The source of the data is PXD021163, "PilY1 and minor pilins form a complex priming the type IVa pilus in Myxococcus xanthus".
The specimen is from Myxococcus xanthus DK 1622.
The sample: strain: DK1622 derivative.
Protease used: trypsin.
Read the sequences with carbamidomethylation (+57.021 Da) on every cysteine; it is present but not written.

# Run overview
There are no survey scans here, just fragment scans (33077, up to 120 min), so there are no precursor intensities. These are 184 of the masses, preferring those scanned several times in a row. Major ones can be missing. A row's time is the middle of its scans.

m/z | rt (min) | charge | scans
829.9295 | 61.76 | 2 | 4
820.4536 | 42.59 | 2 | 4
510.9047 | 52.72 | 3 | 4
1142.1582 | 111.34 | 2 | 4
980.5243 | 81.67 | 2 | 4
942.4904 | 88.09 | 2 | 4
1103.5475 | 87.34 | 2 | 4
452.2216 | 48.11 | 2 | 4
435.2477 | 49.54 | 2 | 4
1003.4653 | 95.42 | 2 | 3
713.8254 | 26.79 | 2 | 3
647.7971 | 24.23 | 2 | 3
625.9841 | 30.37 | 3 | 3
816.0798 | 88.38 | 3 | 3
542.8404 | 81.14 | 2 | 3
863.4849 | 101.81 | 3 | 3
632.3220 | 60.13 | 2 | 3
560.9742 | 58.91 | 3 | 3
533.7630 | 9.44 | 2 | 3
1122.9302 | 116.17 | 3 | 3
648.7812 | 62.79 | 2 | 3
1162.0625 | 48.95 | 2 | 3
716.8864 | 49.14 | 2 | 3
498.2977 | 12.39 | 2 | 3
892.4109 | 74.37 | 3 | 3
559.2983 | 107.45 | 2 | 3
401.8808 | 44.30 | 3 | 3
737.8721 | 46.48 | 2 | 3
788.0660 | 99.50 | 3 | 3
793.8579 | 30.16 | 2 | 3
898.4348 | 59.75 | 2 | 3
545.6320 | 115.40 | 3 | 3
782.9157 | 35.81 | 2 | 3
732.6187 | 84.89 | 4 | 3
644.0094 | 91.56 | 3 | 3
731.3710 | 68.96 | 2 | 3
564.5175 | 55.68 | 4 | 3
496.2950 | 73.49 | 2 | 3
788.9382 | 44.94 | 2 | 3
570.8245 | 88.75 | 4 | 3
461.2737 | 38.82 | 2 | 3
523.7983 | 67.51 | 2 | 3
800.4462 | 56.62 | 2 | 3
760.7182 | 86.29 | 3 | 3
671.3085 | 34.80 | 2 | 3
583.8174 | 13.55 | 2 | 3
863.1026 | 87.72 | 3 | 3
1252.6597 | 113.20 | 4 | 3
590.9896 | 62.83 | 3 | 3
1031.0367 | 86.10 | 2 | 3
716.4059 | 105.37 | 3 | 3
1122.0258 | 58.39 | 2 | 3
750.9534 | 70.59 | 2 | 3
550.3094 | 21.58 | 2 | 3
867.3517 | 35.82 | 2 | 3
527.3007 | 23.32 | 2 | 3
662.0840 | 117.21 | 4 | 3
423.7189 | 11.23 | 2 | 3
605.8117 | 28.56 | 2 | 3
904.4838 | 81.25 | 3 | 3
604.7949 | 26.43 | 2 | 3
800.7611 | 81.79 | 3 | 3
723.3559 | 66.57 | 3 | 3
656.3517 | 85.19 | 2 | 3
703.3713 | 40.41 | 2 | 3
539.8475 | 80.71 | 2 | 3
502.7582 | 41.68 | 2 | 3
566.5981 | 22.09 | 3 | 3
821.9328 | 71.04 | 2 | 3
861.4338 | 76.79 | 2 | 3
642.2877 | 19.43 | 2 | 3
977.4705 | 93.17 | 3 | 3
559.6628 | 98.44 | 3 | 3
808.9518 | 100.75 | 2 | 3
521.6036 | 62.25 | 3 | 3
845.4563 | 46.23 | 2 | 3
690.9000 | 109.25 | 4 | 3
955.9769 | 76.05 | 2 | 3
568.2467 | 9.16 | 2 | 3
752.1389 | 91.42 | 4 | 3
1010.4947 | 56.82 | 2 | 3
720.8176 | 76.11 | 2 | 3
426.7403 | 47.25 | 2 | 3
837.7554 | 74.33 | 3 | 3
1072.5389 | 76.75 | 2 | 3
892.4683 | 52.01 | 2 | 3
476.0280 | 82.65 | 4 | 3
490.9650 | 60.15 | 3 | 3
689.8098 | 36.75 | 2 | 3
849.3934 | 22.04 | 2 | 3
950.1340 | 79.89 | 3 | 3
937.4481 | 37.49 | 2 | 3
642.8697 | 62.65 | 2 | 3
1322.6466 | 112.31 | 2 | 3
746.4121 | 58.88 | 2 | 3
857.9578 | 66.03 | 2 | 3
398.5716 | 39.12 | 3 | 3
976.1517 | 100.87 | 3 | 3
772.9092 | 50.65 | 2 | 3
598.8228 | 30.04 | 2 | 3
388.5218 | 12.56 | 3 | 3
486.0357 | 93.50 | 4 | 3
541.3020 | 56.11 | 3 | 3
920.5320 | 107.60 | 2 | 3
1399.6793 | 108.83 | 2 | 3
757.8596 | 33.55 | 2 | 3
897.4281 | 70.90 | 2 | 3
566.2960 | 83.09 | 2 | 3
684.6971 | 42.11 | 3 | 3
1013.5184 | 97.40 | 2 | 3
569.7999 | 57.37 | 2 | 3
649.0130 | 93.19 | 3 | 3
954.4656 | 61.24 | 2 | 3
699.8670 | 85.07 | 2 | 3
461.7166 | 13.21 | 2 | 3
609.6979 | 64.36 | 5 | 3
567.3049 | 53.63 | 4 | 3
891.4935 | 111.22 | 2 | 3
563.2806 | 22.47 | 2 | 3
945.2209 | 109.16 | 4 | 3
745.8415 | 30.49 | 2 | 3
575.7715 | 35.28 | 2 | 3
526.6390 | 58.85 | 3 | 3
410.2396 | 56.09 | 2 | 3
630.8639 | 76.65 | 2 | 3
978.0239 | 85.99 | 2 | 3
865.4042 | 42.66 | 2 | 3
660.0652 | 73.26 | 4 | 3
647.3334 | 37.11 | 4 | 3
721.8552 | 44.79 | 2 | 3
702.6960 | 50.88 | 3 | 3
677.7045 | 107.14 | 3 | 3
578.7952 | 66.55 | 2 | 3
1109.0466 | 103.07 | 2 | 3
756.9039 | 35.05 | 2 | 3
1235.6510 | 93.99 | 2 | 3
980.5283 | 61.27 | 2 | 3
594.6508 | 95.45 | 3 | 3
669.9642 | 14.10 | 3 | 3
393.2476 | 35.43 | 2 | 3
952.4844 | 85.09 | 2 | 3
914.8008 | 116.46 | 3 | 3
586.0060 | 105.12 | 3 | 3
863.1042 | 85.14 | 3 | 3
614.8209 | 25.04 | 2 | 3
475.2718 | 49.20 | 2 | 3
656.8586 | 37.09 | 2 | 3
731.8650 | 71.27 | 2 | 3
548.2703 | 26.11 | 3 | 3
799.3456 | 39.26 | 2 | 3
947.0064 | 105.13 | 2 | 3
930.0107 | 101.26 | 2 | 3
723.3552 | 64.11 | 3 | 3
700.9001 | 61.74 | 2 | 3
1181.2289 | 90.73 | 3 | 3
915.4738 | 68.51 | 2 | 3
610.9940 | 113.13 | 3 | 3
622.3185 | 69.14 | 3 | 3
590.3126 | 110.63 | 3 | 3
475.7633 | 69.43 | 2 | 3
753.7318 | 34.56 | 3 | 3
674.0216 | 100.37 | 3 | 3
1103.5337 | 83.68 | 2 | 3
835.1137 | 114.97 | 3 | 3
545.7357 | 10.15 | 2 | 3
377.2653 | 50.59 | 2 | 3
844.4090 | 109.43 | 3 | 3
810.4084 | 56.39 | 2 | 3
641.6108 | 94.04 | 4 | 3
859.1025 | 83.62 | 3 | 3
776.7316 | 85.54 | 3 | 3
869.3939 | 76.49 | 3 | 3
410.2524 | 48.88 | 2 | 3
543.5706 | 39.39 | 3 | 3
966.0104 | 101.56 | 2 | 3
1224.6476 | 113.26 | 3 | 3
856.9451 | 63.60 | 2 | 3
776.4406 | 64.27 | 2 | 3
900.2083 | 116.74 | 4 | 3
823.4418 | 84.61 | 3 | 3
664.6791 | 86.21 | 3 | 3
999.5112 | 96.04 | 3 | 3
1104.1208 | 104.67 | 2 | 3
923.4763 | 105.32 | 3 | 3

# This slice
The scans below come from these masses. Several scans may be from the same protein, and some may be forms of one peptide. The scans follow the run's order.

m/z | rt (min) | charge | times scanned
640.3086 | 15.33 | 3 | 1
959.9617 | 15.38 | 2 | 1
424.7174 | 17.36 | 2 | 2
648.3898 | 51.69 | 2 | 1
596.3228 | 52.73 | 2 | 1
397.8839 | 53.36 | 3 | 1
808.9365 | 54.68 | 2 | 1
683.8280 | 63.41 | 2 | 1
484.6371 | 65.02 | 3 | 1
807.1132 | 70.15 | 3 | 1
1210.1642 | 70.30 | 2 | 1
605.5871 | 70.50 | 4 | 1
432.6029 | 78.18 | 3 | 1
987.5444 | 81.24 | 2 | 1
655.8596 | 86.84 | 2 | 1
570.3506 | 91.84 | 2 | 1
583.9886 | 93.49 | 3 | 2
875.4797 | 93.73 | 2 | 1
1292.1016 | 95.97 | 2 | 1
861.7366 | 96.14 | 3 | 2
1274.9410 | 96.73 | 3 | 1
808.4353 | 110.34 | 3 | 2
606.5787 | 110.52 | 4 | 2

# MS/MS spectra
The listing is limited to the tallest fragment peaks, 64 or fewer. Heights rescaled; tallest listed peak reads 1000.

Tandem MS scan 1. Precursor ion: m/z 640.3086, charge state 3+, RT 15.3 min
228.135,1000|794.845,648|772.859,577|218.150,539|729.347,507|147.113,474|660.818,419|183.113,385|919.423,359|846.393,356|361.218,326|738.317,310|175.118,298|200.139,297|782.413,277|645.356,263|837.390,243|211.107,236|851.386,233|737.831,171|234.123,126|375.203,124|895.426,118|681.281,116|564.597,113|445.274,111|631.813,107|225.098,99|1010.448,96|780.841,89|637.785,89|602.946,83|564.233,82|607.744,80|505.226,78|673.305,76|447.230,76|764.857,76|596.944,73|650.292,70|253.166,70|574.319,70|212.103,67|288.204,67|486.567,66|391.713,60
Fragment annotation:
mz,ion
147.113,y1+ +K
218.150,y2+ +A
445.274,y4+ +NI
574.319,y5+ +E
645.356,y6+ +A
782.413,y7+ +H
391.713,y7++
660.818,y12++
729.347,y13++ +H
772.859,y14++ +S
846.393,y15++ +F
564.597,y15+++
228.135,b2+ +LN
375.203,b3+ +F
505.226,b9++
637.785,b11++ +QH
673.305,b12++ +A
737.831,b13++ +E
794.845,b14++ +N
851.386,b15++ +I
447.230,y8-NH3++
837.390,y15-H2O++
211.107,b2-NH3+
200.139,a2+
225.098,SH internal
Assignment: LNFSHGSHEQHAENIAK
Assignment confidence: 0.99

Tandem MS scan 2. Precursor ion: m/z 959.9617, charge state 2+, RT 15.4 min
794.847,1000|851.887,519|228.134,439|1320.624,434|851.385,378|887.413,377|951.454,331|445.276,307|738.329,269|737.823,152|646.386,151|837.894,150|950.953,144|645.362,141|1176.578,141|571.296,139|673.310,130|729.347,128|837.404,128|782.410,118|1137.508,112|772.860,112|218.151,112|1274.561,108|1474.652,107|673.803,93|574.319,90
The same neutral mass as scan 1, at another charge and at about the same time. The peaks in common include that scan's b15++, y2+, y4+, y5+, y6+, y7+, y13++ and y14++.
Fragment annotation:
mz,ion
218.151,y2+ +AK
445.276,y4+ +NI
574.319,y5+ +E
645.362,y6+ +A
782.410,y7+ +H
1176.578,y10+ +HEQ
1320.624,y12+ +GS
729.347,y13++ +H
772.860,y14++ +S
228.134,b2+ +LN
1137.508,b10+
1274.561,b11+ +H
673.310,b12++ +A
1474.652,b13+ +E
737.823,b13++
794.847,b14++ +N
851.385,b15++ +I
837.404,y15-H2O++
837.894,y15-NH3++
950.953,parent-H2O++
951.454,parent-NH3++
738.329,b13++ M+1
851.887,b15++ M+1
Assignment: LNFSHGSHEQHAENIAK
Assignment confidence: 0.99

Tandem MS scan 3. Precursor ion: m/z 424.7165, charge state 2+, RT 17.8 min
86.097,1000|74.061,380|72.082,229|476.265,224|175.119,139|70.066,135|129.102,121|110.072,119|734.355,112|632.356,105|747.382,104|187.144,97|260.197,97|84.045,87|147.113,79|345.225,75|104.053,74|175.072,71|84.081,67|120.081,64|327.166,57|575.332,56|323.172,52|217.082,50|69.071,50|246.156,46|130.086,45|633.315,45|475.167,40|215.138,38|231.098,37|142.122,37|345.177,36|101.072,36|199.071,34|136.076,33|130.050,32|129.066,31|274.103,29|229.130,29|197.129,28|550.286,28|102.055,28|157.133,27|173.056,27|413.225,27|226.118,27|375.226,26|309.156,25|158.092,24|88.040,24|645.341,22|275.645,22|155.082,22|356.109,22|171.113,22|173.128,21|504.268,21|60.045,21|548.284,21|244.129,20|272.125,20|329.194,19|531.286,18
Fragment annotation:
mz,ion
175.119,y1+ +R
246.156,y2+ +A
345.225,y3+ +V
476.265,y4+ +M
575.332,y5+ +V
632.356,y6+ +G
747.382,y7+ +D
217.082,b2+ +TD
274.103,b3+ +G
158.092,y1-NH3+
229.130,y2-NH3+
199.071,b2-H2O+
74.061,a1+
272.125,DGV internal
72.082,imm. V
88.040,imm. D
104.053,imm. M
Assignment: TDGVMVAR
Assignment confidence: 0.99

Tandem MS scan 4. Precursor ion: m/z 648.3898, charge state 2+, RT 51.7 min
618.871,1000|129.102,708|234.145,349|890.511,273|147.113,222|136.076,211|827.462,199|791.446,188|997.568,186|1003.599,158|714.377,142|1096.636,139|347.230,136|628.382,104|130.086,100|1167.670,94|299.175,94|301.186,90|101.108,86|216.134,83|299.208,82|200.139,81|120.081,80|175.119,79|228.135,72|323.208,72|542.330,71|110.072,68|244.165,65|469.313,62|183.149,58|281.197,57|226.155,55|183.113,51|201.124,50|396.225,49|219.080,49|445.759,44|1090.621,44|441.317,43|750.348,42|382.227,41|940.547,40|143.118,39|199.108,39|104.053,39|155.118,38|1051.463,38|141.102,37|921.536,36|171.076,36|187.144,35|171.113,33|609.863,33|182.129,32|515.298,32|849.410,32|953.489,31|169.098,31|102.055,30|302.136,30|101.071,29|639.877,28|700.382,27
Fragment annotation:
mz,ion
147.113,y1+ +K
244.165,y2+ +P
301.186,y3+ +G
542.330,y5+ +LQ
714.377,y7+ +GD
827.462,y8+ +L
940.547,y9+ +I
997.568,y10+ +G
1096.636,y11+ +V
1167.670,y12+ +A
200.139,b2+ +KA
299.208,b3+ +V
469.313,b5+ +GI
129.102,y1-H2O+
130.086,y1-NH3+
226.155,y2-H2O+
182.129,b2-H2O+
183.113,b2-NH3+
281.197,b3-H2O+
101.108,a1+
441.317,a5+
639.877,parent-NH3++
228.135,AVG internal
396.225,LQGP internal
101.071,imm. Q
Assignment: KAVGILGDLQGPK
Assignment confidence: 0.99

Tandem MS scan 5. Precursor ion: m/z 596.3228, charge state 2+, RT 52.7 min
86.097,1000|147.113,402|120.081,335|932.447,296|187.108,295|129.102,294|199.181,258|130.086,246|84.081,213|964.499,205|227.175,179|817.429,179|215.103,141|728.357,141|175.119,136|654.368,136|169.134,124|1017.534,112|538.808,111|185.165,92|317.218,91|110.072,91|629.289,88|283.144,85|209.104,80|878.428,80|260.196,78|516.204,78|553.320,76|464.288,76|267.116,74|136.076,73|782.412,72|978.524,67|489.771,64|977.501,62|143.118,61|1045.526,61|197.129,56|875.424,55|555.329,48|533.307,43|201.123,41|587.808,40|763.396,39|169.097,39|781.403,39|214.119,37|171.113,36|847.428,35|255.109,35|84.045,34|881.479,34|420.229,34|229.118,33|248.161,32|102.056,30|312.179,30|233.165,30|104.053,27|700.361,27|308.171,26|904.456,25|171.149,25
Fragment annotation:
mz,ion
147.113,y1+ +K
260.196,y2+ +I
317.218,y3+ +G
464.288,y4+ +F
538.808,y9++
516.204,b4+
629.289,b5+ +L
728.357,b6+ +V
875.424,b7+ +F
932.447,b8+ +G
1045.526,b9+ +I
129.102,y1-H2O+
130.086,y1-NH3+
255.109,b2-NH3+
700.361,a6+
847.428,a7+
904.456,a8+
1017.534,a9+
587.808,parent-NH3++
143.118,GI-CO internal
171.113,GI internal
201.123,DL-CO internal
229.118,DL internal
84.045,imm. E-H2O
84.081,imm. K-NH3
86.097,imm. L/I
102.056,imm. E
120.081,imm. F
Assignment: DREDLVFGIK
Assignment confidence: 0.99

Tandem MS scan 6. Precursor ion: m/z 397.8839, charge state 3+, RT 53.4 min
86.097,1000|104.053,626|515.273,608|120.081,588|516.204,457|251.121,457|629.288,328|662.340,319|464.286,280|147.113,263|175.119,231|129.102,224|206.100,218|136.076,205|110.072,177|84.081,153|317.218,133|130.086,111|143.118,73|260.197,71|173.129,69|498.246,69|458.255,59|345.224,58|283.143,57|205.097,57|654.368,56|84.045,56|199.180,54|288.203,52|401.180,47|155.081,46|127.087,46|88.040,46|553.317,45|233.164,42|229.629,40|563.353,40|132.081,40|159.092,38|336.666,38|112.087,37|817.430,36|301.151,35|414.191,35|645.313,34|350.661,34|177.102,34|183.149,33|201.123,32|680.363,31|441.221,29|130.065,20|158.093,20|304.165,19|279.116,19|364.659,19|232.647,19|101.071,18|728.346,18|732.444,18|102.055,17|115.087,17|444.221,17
The same neutral mass as scan 5, at another charge. The peaks in common include that scan's b4+, b5+, y1+, y2+, y3+ and y4+.
Fragment annotation:
mz,ion
147.113,y1+ +K
260.197,y2+ +I
317.218,y3+ +G
464.286,y4+ +F
232.647,y4++
563.353,y5+ +V
401.180,b3+ +DRE
516.204,b4+ +D
629.288,b5+ +L
129.102,y1-H2O+
130.086,y1-NH3+
88.040,a1+
177.102,FG-CO internal
205.097,FG internal
304.165,VFG internal
84.045,imm. E-H2O
84.081,imm. K-NH3
86.097,imm. L/I
102.055,imm. E
112.087,imm. R-NH3
120.081,imm. F
Assignment: DREDLVFGIK
Assignment confidence: 0.99

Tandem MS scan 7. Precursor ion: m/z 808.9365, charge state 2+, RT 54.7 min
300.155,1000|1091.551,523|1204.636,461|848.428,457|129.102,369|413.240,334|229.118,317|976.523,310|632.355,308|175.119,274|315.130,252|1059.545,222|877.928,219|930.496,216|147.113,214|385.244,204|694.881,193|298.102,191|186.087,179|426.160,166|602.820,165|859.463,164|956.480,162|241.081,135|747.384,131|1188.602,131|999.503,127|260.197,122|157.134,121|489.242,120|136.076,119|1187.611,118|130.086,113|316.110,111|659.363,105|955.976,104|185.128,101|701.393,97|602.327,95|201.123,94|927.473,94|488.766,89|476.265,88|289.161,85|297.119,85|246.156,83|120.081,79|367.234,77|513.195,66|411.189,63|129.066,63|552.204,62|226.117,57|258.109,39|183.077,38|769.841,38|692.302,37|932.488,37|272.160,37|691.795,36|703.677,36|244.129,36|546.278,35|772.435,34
Against scan 3, the neutral mass is about 768.44 Da heavier. Recurring here: scan 3's y1+, y2+, y4+, y6+ and y7+.
Fragment annotation:
mz,ion
175.119,y1+ +R
246.156,y2+ +A
476.265,y4+ +MV
632.355,y6+ +GV
747.384,y7+ +D
848.428,y8+ +T
976.523,y9+ +K
488.766,y9++
1091.551,y10+ +D
546.278,y10++
1204.636,y11+ +L
602.820,y11++
659.363,y12++ +I
694.881,y13++ +A
229.118,b2+ +LD
300.155,b3+ +A
413.240,b4+ +I
1187.611,y11-NH3+
201.123,a2+
272.160,a3+
385.244,a4+
157.134,AI-CO internal
185.128,AI internal
244.129,DK internal
Assignment: LDAILDKTDGVMVAR
Assignment confidence: 0.99

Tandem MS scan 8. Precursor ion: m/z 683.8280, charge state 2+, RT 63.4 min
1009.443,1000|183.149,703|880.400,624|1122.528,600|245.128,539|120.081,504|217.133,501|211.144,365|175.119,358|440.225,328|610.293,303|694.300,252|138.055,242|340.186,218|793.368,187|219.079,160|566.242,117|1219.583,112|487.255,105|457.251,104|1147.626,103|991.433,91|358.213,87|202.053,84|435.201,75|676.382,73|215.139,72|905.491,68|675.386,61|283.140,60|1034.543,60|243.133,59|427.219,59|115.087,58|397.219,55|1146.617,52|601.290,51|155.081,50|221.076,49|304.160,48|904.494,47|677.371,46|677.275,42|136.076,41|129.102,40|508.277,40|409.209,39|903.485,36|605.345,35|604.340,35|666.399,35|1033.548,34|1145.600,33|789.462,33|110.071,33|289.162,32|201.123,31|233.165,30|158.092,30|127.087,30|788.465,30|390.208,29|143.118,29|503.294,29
Fragment annotation:
mz,ion
175.119,y1+ +R
304.160,y2+ +E
435.201,y3+ +M
566.242,y4+ +M
694.300,y5+ +Q
793.368,y6+ +V
880.400,y7+ +S
1009.443,y8+ +E
1122.528,y9+ +I
1219.583,y10+ +P
610.293,y10++
245.128,b2+ +FP
358.213,b3+ +I
487.255,b4+ +E
158.092,y1-NH3+
677.275,y5-NH3+
991.433,y8-H2O+
601.290,y10-H2O++
217.133,a2+
183.149,PI-CO internal
211.144,PI internal
215.139,IE-CO internal
243.133,IE internal
340.186,PIE internal
427.219,PIES internal
120.081,imm. F
Assignment: FPIESVQMMER
Assignment confidence: 0.99
Likely interfering peptide: AM[Oxidation]LEDIATLTGGR [z=2] - b2+ 219.079, y3+ 289.162, y4+ 390.208, y5+ 503.294, y6+ 604.340, y8+ 788.465, y9+ 903.485

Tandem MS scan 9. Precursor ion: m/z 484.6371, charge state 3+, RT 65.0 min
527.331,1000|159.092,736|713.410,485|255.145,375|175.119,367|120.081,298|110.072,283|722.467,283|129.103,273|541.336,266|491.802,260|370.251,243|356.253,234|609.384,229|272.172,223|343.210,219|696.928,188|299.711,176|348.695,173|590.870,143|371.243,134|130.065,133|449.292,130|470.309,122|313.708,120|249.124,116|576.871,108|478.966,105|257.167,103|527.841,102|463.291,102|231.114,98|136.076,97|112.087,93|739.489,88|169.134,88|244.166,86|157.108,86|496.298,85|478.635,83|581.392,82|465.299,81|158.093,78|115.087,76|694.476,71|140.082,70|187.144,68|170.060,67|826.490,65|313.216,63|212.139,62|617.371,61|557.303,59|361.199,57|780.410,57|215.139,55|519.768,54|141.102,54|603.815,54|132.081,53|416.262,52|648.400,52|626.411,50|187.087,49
Fragment annotation:
mz,ion
175.119,y1+ +R
272.172,y2+ +P
371.243,y3+ +V
470.309,y4+ +V
527.331,y5+ +G
713.410,y6+ +W
826.490,y7+ +L
648.400,y11++
157.108,b2++ +RR
257.167,b4++ +LS
626.411,b5+ +L
313.708,b5++
739.489,b6+ +L
370.251,b6++
463.291,b7++ +W
491.802,b8++ +G
541.336,b9++ +V
590.870,b10++ +V
158.093,y1-NH3+
255.145,y2-NH3+
348.695,y6-NH3++
496.298,b4-NH3+
609.384,b5-NH3+
722.467,b6-NH3+
478.635,parent-H2O+++
478.966,parent-NH3+++
112.087,imm. R-NH3
159.092,imm. W
Assignment: RRLSLLWGVVPR
Assignment confidence: 0.99

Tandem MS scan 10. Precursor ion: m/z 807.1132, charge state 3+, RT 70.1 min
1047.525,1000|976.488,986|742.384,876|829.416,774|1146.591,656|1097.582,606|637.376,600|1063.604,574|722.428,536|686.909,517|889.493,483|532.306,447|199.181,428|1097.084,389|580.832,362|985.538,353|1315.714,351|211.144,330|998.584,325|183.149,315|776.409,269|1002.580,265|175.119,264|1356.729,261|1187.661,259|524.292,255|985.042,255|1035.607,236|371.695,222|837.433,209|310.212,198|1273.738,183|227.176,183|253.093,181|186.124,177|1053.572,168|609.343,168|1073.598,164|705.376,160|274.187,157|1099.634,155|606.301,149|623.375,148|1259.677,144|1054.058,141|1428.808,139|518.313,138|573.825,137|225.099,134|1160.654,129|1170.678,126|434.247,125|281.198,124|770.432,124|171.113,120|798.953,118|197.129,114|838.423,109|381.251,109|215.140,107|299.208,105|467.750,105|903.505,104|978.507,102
Fragment annotation:
mz,ion
175.119,y1+ +R
274.187,y2+ +V
742.384,y6+
371.695,y6++
829.416,y7+ +S
976.488,y8+ +F
1047.525,y9+ +A
1146.591,y10+ +V
1259.677,y11+ +I
1356.729,y12+ +P
903.505,y16++
985.042,y17++ +Y
1053.572,y18++ +H
1097.084,y19++ +S
227.176,b2+ +LL
770.432,b6+
434.247,b7++ +P
1063.604,b9+ +PV
532.306,b9++
1160.654,b10+ +P
580.832,b10++
1273.738,b11+ +I
637.376,b11++
686.909,b12++ +V
722.428,b13++ +A
199.181,a2+
1035.607,a9+
171.113,VA internal
183.149,PI-CO internal
197.129,PV internal
211.144,PI internal
225.099,SH internal
310.212,VPI internal
381.251,PIVA internal
985.538,y17++ M+1
1097.582,y19++ M+1
Assignment: LLSHYRPPVPIVAFSPNQEVR
Assignment confidence: 0.99

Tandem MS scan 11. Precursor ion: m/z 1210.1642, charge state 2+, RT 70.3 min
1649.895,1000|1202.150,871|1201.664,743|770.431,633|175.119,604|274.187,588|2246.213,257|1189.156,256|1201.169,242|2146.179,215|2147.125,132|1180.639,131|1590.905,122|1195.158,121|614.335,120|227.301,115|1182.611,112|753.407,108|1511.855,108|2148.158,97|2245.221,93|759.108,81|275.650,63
Same neutral mass as scan 10, at another charge and at about the same time. Recurring here: scan 10's b6+, y1+ and y2+.
Fragment annotation:
mz,ion
175.119,y1+ +R
274.187,y2+ +V
1649.895,y15+
614.335,b5+
770.431,b6+ +R
1590.905,b14+
2146.179,b19+
2245.221,b20+ +V
753.407,b6-NH3+
1201.169,parent-H2O++
1201.664,parent-NH3++
Assignment: LLSHYRPPVPIVAFSPNQEVR
Assignment confidence: 0.90

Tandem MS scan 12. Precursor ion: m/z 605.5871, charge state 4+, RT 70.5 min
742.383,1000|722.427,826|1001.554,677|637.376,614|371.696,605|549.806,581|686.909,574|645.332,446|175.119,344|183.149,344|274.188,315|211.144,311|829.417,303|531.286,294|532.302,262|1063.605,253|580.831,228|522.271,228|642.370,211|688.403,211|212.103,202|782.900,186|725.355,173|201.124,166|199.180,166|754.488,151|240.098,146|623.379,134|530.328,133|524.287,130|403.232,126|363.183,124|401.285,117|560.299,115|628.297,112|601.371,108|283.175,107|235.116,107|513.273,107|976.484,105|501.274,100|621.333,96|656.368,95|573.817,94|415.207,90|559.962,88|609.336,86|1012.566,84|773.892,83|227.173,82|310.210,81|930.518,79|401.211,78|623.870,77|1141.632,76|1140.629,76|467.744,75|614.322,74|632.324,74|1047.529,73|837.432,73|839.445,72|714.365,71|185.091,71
Same neutral mass as scan 10, at another charge and at about the same time. The peaks in common include scan 10's b13++, y1+, y2+, y6+, y6++, y7+, y8+ and y9+.
Fragment annotation:
mz,ion
175.119,y1+ +R
274.188,y2+ +V
403.232,y3+ +E
531.286,y4+ +Q
645.332,y5+ +N
742.383,y6+ +P
371.696,y6++
829.417,y7+ +S
415.207,y7++
976.484,y8+ +F
1047.529,y9+ +A
227.173,b2+ +LL
614.322,b5+ +SHY
1063.605,b9+
532.302,b9++
580.831,b10++ +P
637.376,b11++ +I
686.909,b12++ +V
722.427,b13++ +A
513.273,y4-H2O+
628.297,y5-NH3+
725.355,y6-NH3+
363.183,y6-NH3++
621.333,y11-H2O++
199.180,a2+
183.149,PI-CO internal
185.091,SP internal
201.124,LS internal
211.144,PI internal
212.103,PN internal
310.210,VPI internal
Assignment: LLSHYRPPVPIVAFSPNQEVR
Assignment confidence: 0.99

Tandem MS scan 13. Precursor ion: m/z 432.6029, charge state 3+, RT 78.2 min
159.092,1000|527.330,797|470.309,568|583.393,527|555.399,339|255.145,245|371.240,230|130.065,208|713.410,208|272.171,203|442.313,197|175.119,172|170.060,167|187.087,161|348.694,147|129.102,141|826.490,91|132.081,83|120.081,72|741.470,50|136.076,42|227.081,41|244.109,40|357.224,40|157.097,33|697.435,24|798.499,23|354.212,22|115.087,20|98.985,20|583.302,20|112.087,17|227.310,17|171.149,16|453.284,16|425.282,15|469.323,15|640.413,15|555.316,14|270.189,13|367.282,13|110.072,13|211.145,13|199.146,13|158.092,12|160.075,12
Compared with scan 9, this peptide measures about 156.10 Da lighter. Recurring here: scan 9's y1+, y2+, y3+, y5+ and y6+. Shifted by that mass: that scan's b5+ to 470.309 (b4+ here), b6+ to 583.393 (b5+ here).
Fragment annotation:
mz,ion
175.119,y1+ +R
272.171,y2+ +P
371.240,y3+ +V
527.330,y5+ +GV
713.410,y6+ +W
270.189,b2+ +RL
357.224,b3+ +S
470.309,b4+ +L
583.393,b5+ +L
826.490,b7+ +WG
158.092,y1-NH3+
255.145,y2-NH3+
354.212,y3-NH3+
348.694,y6-NH3++
453.284,b4-NH3+
442.313,a4+
555.399,a5+
798.499,a7+
129.102,GV-CO internal
157.097,GV internal
171.149,VV-CO internal
199.146,VV internal
244.109,WG internal
112.087,imm. R-NH3
159.092,imm. W
Assignment: RLSLLWGVVPR
Assignment confidence: 0.99

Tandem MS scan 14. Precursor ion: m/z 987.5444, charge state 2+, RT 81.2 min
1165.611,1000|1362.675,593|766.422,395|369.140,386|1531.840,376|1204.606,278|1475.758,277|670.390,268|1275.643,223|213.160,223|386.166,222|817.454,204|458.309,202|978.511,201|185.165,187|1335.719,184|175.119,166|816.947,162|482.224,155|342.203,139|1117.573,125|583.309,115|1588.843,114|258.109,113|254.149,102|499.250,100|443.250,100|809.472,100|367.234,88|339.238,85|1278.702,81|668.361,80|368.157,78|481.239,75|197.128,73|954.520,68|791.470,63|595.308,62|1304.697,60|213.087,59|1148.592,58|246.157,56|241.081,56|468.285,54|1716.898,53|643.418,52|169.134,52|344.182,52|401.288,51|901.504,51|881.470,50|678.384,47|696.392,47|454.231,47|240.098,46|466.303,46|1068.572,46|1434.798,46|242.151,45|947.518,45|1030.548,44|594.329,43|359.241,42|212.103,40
Fragment annotation:
mz,ion
175.119,y1+ +R
246.157,y2+ +A
359.241,y3+ +I
458.309,y4+ +V
670.390,y6+ +PD
817.454,y7+ +F
954.520,y8+ +H
1165.611,y10+ +PN
583.309,y10++
1278.702,y11+ +L
1335.719,y12+ +G
668.361,y12++
1434.798,y13+ +V
1531.840,y14+ +P
766.422,y14++
816.947,y15++ +T
881.470,y16++ +E
213.160,b2+ +VL
342.203,b3+ +E
443.250,b4+ +T
696.392,b7+ +PVG
809.472,b8+ +L
1304.697,b12+
1148.592,y10-NH3+
678.384,b7-H2O+
791.470,b8-H2O+
185.165,a2+
169.134,PV-CO internal
197.128,PV internal
212.103,PN internal
213.087,PD internal
254.149,PVG internal
344.182,LET internal
367.234,PVGL internal
Assignment: VLETPVGLPNHFPDVIAR
Assignment confidence: 0.99

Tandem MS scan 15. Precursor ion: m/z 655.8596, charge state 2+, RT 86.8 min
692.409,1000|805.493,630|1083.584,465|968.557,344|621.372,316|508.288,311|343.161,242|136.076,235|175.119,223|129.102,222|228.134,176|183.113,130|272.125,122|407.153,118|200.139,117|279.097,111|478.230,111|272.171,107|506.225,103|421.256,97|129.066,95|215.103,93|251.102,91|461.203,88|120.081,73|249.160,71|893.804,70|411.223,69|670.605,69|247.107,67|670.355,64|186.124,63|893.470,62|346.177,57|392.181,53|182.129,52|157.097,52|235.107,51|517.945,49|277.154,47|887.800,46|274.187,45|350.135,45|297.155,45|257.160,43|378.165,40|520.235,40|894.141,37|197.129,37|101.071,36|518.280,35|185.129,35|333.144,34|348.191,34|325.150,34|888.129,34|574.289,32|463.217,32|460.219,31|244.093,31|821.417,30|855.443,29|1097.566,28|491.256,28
Fragment annotation:
mz,ion
175.119,y1+ +R
274.187,y2+ +V
421.256,y3+ +F
508.288,y4+ +S
621.372,y5+ +L
692.409,y6+ +A
805.493,y7+ +I
968.557,y8+ +Y
1083.584,y9+ +D
129.066,b2+ +AG
228.134,b3+ +V
343.161,b4+ +D
506.225,b5+ +Y
257.160,y2-NH3+
491.256,y4-NH3+
325.150,b4-H2O+
101.071,a2+
200.139,a3+
478.230,a5+
129.102,GV-CO internal
157.097,GV internal
185.129,IA internal
215.103,VD internal
235.107,SF internal
249.160,YI-CO internal
251.102,DY-CO internal
272.125,GVD internal
277.154,YI internal
279.097,DY internal
348.191,YIA internal
378.165,VDY internal
392.181,DYI internal
463.217,DYIA internal
120.081,imm. F
136.076,imm. Y
Assignment: AGVDYIALSFVR
Assignment confidence: 0.99

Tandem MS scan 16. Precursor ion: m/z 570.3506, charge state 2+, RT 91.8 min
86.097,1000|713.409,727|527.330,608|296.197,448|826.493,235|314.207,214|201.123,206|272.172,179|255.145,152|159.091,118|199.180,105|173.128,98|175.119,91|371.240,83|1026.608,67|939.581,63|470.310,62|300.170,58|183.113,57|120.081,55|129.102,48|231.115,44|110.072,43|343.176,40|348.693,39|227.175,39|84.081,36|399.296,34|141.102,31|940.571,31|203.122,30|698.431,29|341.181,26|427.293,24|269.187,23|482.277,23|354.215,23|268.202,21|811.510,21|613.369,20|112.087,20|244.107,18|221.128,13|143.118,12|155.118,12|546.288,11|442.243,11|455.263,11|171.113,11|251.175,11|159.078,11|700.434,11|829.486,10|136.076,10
Against scan 13, this peptide measures about 156.10 Da lighter. Recurring here: scan 13's y1+, y2+, y3+, y5+ and y6+. Shifted by that mass: that scan's b3+ to 201.123 (b2+ here), b4+ to 314.207 (b3+ here), b5+ to 427.293 (b4+ here).
Fragment annotation:
mz,ion
175.119,y1+ +R
272.172,y2+ +P
371.240,y3+ +V
470.310,y4+ +V
527.330,y5+ +G
713.409,y6+ +W
826.493,y7+ +L
939.581,y8+ +L
1026.608,y9+ +S
201.123,b2+ +LS
314.207,b3+ +L
427.293,b4+ +L
613.369,b5+ +W
255.145,y2-NH3+
354.215,y3-NH3+
348.693,y6-NH3++
183.113,b2-H2O+
296.197,b3-H2O+
173.128,a2+
399.296,a4+
199.180,LL-CO internal
227.175,LL internal
244.107,WG internal
300.170,LW internal
343.176,WGV internal
442.243,WGVV internal
86.097,imm. L/I
112.087,imm. R-NH3
159.091,imm. W
Assignment: LSLLWGVVPR
Assignment confidence: 0.99

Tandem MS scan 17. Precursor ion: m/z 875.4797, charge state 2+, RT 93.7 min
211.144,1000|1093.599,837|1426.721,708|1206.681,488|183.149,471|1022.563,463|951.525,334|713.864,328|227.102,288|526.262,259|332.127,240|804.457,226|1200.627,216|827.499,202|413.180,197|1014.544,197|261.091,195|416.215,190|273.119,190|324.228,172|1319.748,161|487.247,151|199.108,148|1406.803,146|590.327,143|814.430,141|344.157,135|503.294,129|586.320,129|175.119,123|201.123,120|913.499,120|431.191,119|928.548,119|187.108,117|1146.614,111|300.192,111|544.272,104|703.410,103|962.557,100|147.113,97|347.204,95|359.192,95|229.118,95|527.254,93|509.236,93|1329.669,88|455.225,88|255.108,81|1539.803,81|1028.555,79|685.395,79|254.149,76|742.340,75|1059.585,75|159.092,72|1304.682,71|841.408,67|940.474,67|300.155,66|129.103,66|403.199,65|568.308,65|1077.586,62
Fragment annotation:
mz,ion
175.119,y1+ +R
347.204,y3+ +TA
503.294,y5+ +GV
590.327,y6+ +S
703.410,y7+ +L
804.457,y8+ +T
951.525,y9+ +F
1022.563,y10+ +A
1093.599,y11+ +A
1206.681,y12+ +I
1406.803,y14+ +SL
273.119,b3+ +ASN
344.157,b4+ +A
431.191,b5+ +S
544.272,b6+ +L
1304.682,b14+
685.395,y7-H2O+
255.108,b3-H2O+
413.180,b5-H2O+
526.262,b6-H2O+
359.192,TLSG internal
Assignment: ASNASLIAAFTLSGVTAR
Assignment confidence: 0.99

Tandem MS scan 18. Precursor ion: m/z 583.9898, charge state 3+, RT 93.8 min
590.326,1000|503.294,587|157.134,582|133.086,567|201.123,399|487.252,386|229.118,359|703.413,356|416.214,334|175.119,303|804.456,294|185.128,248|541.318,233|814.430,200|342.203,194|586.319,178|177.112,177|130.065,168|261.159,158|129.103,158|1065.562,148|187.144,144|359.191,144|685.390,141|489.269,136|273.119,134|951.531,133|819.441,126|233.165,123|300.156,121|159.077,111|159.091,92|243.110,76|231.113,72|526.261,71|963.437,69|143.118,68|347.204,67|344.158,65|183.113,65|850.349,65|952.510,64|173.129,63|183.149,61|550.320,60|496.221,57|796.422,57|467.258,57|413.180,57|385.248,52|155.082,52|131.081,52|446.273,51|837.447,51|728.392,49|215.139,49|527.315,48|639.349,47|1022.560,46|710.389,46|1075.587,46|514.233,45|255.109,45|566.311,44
Same neutral mass as scan 17, in a different charge state and at about the same time. The peaks in common include scan 17's y1+, y3+, y5+, y6+, y7+, y8+, y9+ and y10+.
Fragment annotation:
mz,ion
175.119,y1+ +R
347.204,y3+ +TA
446.273,y4+ +V
503.294,y5+ +G
590.326,y6+ +S
703.413,y7+ +L
804.456,y8+ +T
951.531,y9+ +F
1022.560,y10+ +A
159.077,b2+ +AS
273.119,b3+ +N
344.158,b4+ +A
728.392,b8+
467.258,y9-H2O++
1075.587,y11-H2O+
255.109,b3-H2O+
413.180,b5-H2O+
526.261,b6-H2O+
639.349,b7-H2O+
710.389,b8-H2O+
131.081,a2+
385.248,ASLI internal
Assignment: ASNASLIAAFTLSGVTAR
Assignment confidence: 0.99
Likely interfering peptide: IPIPEWTVEVVAGPDK [z=3] - y3+ 359.191, y4+ 416.214, y5+ 487.252, b5+ 550.320, y6+ 586.319, y7+ 685.390, y8+ 814.430, b7+ 837.447, b9+ 1065.562

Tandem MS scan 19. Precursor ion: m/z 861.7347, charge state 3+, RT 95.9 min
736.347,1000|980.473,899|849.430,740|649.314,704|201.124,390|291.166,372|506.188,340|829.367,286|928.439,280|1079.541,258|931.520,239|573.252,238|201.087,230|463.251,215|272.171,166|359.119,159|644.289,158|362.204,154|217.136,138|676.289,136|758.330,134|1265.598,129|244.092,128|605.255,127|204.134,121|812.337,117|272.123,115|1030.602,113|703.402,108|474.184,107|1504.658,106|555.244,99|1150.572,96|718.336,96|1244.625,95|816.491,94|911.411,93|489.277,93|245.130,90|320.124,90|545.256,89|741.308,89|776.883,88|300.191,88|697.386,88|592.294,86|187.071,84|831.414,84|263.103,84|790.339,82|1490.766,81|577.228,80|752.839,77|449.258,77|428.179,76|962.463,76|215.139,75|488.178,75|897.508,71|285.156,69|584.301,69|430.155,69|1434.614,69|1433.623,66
Fragment annotation:
mz,ion
204.134,y2+ +GK
291.166,y3+ +S
362.204,y4+ +A
463.251,y5+ +T
592.294,y6+ +E
649.314,y7+ +G
736.347,y8+ +S
849.430,y9+ +L
980.473,y10+ +M
1079.541,y11+ +V
1150.572,y12+ +A
1265.598,y13+ +D
201.087,b2+ +AE
272.123,b3+ +A
474.184,b5+ +SD
573.252,b6+ +V
644.289,b7+ +A
758.330,b8+ +N
829.367,b9+ +A
928.439,b10+ +V
1433.623,b15+
1504.658,b16+ +A
718.336,y8-H2O+
831.414,y9-H2O+
962.463,y10-H2O+
555.244,b6-H2O+
741.308,b8-NH3+
812.337,b9-NH3+
911.411,b10-NH3+
545.256,a6+
187.071,AD internal
217.136,ML-CO internal
244.092,DGA internal
245.130,ML internal
263.103,FD internal
285.156,VAN internal
320.124,FDG internal
359.119,DGAD internal
1434.614,b15+ M+1
Assignment: AEASDVANAVFDGADAVMLSGETASGK
Assignment confidence: 0.99
Likely interfering peptide: TVVPLGTSGAIVTSGNTVDLTLSNLR [z=3] - b2+ 201.124, b3+ 300.191, y4+ 489.277, y7+ 816.491, y8+ 931.520

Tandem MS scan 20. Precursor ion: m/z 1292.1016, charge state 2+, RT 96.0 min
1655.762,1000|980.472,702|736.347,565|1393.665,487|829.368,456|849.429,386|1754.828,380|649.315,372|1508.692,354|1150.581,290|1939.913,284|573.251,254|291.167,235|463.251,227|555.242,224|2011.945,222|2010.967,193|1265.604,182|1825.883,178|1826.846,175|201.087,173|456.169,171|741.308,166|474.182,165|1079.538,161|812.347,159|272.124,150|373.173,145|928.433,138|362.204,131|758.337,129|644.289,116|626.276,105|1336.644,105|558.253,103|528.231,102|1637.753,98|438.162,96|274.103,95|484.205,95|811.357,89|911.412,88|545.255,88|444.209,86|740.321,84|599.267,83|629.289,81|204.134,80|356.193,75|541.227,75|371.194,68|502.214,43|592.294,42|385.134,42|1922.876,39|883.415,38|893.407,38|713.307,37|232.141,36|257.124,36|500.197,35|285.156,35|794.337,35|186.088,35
Same neutral mass as scan 19, in a different charge state and at about the same time. Shared peaks include that scan's y6+, y7+, y8+, y9+, y10+, y11+, y12+ and y13+.
Fragment annotation:
mz,ion
204.134,y2+ +GK
291.167,y3+ +S
362.204,y4+ +A
463.251,y5+ +T
592.294,y6+ +E
649.315,y7+ +G
736.347,y8+ +S
849.429,y9+ +L
980.472,y10+ +M
1079.538,y11+ +V
1150.581,y12+ +A
1265.604,y13+ +D
1336.644,y14+ +A
1393.665,y15+ +G
1508.692,y16+ +D
1655.762,y17+ +F
1754.828,y18+ +V
1825.883,y19+ +A
1939.913,y20+ +N
2010.967,y21+ +A
201.087,b2+ +AE
272.124,b3+ +A
474.182,b5+ +SD
573.251,b6+ +V
644.289,b7+ +A
758.337,b8+ +N
829.368,b9+ +A
928.433,b10+ +V
1637.753,y17-H2O+
1922.876,y20-NH3+
456.169,b5-H2O+
555.242,b6-H2O+
626.276,b7-H2O+
740.321,b8-H2O+
741.308,b8-NH3+
811.357,b9-H2O+
812.347,b9-NH3+
911.412,b10-NH3+
545.255,a6+
186.088,AN internal
257.124,ANA internal
274.103,ASD internal
285.156,VAN internal
356.193,VANA internal
373.173,ASDV internal
Assignment: AEASDVANAVFDGADAVMLSGETASGK
Assignment confidence: 0.99

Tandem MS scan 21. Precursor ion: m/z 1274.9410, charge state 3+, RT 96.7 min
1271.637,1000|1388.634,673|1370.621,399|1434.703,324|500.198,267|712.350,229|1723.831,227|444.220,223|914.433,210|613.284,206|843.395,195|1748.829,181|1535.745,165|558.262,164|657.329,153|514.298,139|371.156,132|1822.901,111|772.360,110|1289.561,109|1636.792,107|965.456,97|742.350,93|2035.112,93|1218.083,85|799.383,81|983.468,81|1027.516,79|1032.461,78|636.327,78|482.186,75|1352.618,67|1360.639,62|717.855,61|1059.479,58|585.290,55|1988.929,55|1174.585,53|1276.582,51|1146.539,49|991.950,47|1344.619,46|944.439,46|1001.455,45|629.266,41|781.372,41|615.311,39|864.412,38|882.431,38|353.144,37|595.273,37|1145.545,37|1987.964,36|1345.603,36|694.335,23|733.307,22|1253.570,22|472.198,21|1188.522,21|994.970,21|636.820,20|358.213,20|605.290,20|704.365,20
Fragment annotation:
mz,ion
444.220,y4+
558.262,y5+ +N
657.329,y6+ +V
772.360,y7+ +D
914.433,y9+ +AA
1027.516,y10+ +L
1174.585,y11+ +F
1271.637,y12+ +P
636.327,y12++
1434.703,y13+ +Y
717.855,y13++
1535.745,y14+ +T
1636.792,y15+ +T
1723.831,y16+ +S
1822.901,y17+ +V
1218.083,y23++
629.266,b6+
742.350,b7+ +I
843.395,b8+ +T
944.439,b9+ +T
1059.479,b10+ +D
1188.522,b11+ +E
1289.561,b12+ +T
1388.634,b13+ +V
1276.582,b24++
1370.621,b13-H2O+
991.950,b19-H2O++
1360.639,a13+
358.213,PFL internal
371.156,PGTD internal
500.198,PGTDE internal
613.284,PGTDEI internal
615.311,PFLAAD internal
Assignment: EGGTFHITTDETVPGTDEIVSTTYPFLAADVNPGDR
Assignment confidence: 0.99

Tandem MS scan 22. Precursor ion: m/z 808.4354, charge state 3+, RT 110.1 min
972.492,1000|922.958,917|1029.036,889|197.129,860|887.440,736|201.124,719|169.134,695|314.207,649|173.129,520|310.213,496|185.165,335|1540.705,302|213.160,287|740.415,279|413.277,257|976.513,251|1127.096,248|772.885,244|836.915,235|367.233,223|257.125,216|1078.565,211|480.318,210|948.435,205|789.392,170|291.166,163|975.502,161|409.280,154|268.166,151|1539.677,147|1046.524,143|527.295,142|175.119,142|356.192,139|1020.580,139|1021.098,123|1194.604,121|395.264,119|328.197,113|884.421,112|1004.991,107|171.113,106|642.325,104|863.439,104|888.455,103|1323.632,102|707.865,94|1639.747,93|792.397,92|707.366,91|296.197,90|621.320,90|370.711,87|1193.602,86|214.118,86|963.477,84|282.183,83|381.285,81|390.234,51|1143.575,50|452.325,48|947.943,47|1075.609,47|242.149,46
Fragment annotation:
mz,ion
175.119,y1+ +R
740.415,y6+
370.711,y6++
707.366,y12++
772.885,y13++ +M
836.915,y14++ +Q
887.440,y15++ +T
922.958,y16++ +A
972.492,y17++ +V
1029.036,y18++ +I
1078.565,y19++ +V
1127.096,y20++ +P
171.113,b2+ +GL
268.166,b3+ +P
367.233,b4+ +V
480.318,b5+ +I
356.192,y3-NH3+
452.325,a5+
310.213,LPV internal
409.280,PVIV internal
707.865,y12++ M+1
Assignment: GLPVIVATQMLNSMIDNPRPTR
Assignment confidence: 0.99
Likely interfering peptide: SIIVLGAGAVGCEFASVFNHVGSK [z=3] - b2+ 201.124, y3+ 291.166, b3+ 314.207, y4+ 390.234, b4+ 413.277, y5+ 527.295

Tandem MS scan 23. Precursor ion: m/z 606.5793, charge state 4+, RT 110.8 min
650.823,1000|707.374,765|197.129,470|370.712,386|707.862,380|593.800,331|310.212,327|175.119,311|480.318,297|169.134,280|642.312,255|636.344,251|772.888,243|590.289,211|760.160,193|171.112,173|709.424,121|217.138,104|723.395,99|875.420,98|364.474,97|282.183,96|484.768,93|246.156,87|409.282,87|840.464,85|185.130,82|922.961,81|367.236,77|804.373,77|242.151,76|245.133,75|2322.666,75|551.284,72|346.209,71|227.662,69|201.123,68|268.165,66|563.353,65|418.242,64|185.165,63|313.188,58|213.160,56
The same neutral mass as scan 22, in a different charge state. Recurring here: that scan's b3+, b4+, b5+, y1+, y6++, y12++, y13++ and y16++.
Fragment annotation:
mz,ion
175.119,y1+ +R
370.712,y6++
484.768,y8++ +ID
593.800,y10++ +SM
650.823,y11++ +N
707.374,y12++ +L
772.888,y13++ +M
922.961,y16++ +ATQ
171.112,b2+ +GL
268.165,b3+ +P
367.236,b4+ +V
480.318,b5+ +I
723.395,y6-NH3+
642.312,y11-NH3++
169.134,PV-CO internal
185.165,VI-CO internal
197.129,PV internal
213.160,VI internal
217.138,ML-CO internal
245.133,ML internal
310.212,LPV internal
409.282,PVIV internal
Assignment: GLPVIVATQMLNSMIDNPRPTR
Assignment confidence: 0.99

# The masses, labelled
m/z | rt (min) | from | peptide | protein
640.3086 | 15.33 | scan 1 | LNFSHGSHEQHAENIAK | pyk
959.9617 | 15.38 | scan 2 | LNFSHGSHEQHAENIAK | pyk
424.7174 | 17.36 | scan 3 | TDGVMVAR | pyk
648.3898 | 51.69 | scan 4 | KAVGILGDLQGPK | pyk
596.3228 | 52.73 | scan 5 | DREDLVFGIK | pyk
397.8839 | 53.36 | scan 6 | DREDLVFGIK | pyk
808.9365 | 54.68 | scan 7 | LDAILDKTDGVMVAR | pyk
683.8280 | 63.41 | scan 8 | FPIESVQMMER | pyk
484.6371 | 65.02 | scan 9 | RRLSLLWGVVPR | pyk
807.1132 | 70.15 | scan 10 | LLSHYRPPVPIVAFSPNQEVR | pyk
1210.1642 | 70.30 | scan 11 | LLSHYRPPVPIVAFSPNQEVR | pyk
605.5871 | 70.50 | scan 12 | LLSHYRPPVPIVAFSPNQEVR | pyk
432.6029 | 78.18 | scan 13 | RLSLLWGVVPR | pyk
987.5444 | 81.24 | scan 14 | VLETPVGLPNHFPDVIAR | pyk
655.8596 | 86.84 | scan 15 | AGVDYIALSFVR | pyk
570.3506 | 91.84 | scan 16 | LSLLWGVVPR | pyk
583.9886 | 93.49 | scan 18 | ASNASLIAAFTLSGVTAR | pyk
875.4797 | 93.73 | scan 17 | ASNASLIAAFTLSGVTAR | pyk
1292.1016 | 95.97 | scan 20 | AEASDVANAVFDGADAVMLSGETASGK | pyk
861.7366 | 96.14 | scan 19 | AEASDVANAVFDGADAVMLSGETASGK | pyk
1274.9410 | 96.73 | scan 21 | EGGTFHITTDETVPGTDEIVSTTYPFLAADVNPGDR | pyk
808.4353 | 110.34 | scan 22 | GLPVIVATQMLNSMIDNPRPTR | pyk
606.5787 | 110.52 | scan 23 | GLPVIVATQMLNSMIDNPRPTR | pyk

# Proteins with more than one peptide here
- Scans 1, 2, 3, 4, 5, 6, 7, 8, 9, 10, 11, 12, 13, 14, 15, 16, 17, 18, 19, 20, 21, 22 and 23: 16 peptides of Pyruvate kinase (pyk, Q1CYU9). These scans cover residues 33-49, 59-71, 86-121, 174-195, 229-243, 270-329, 347-364 and 372-422 of its 477 residues.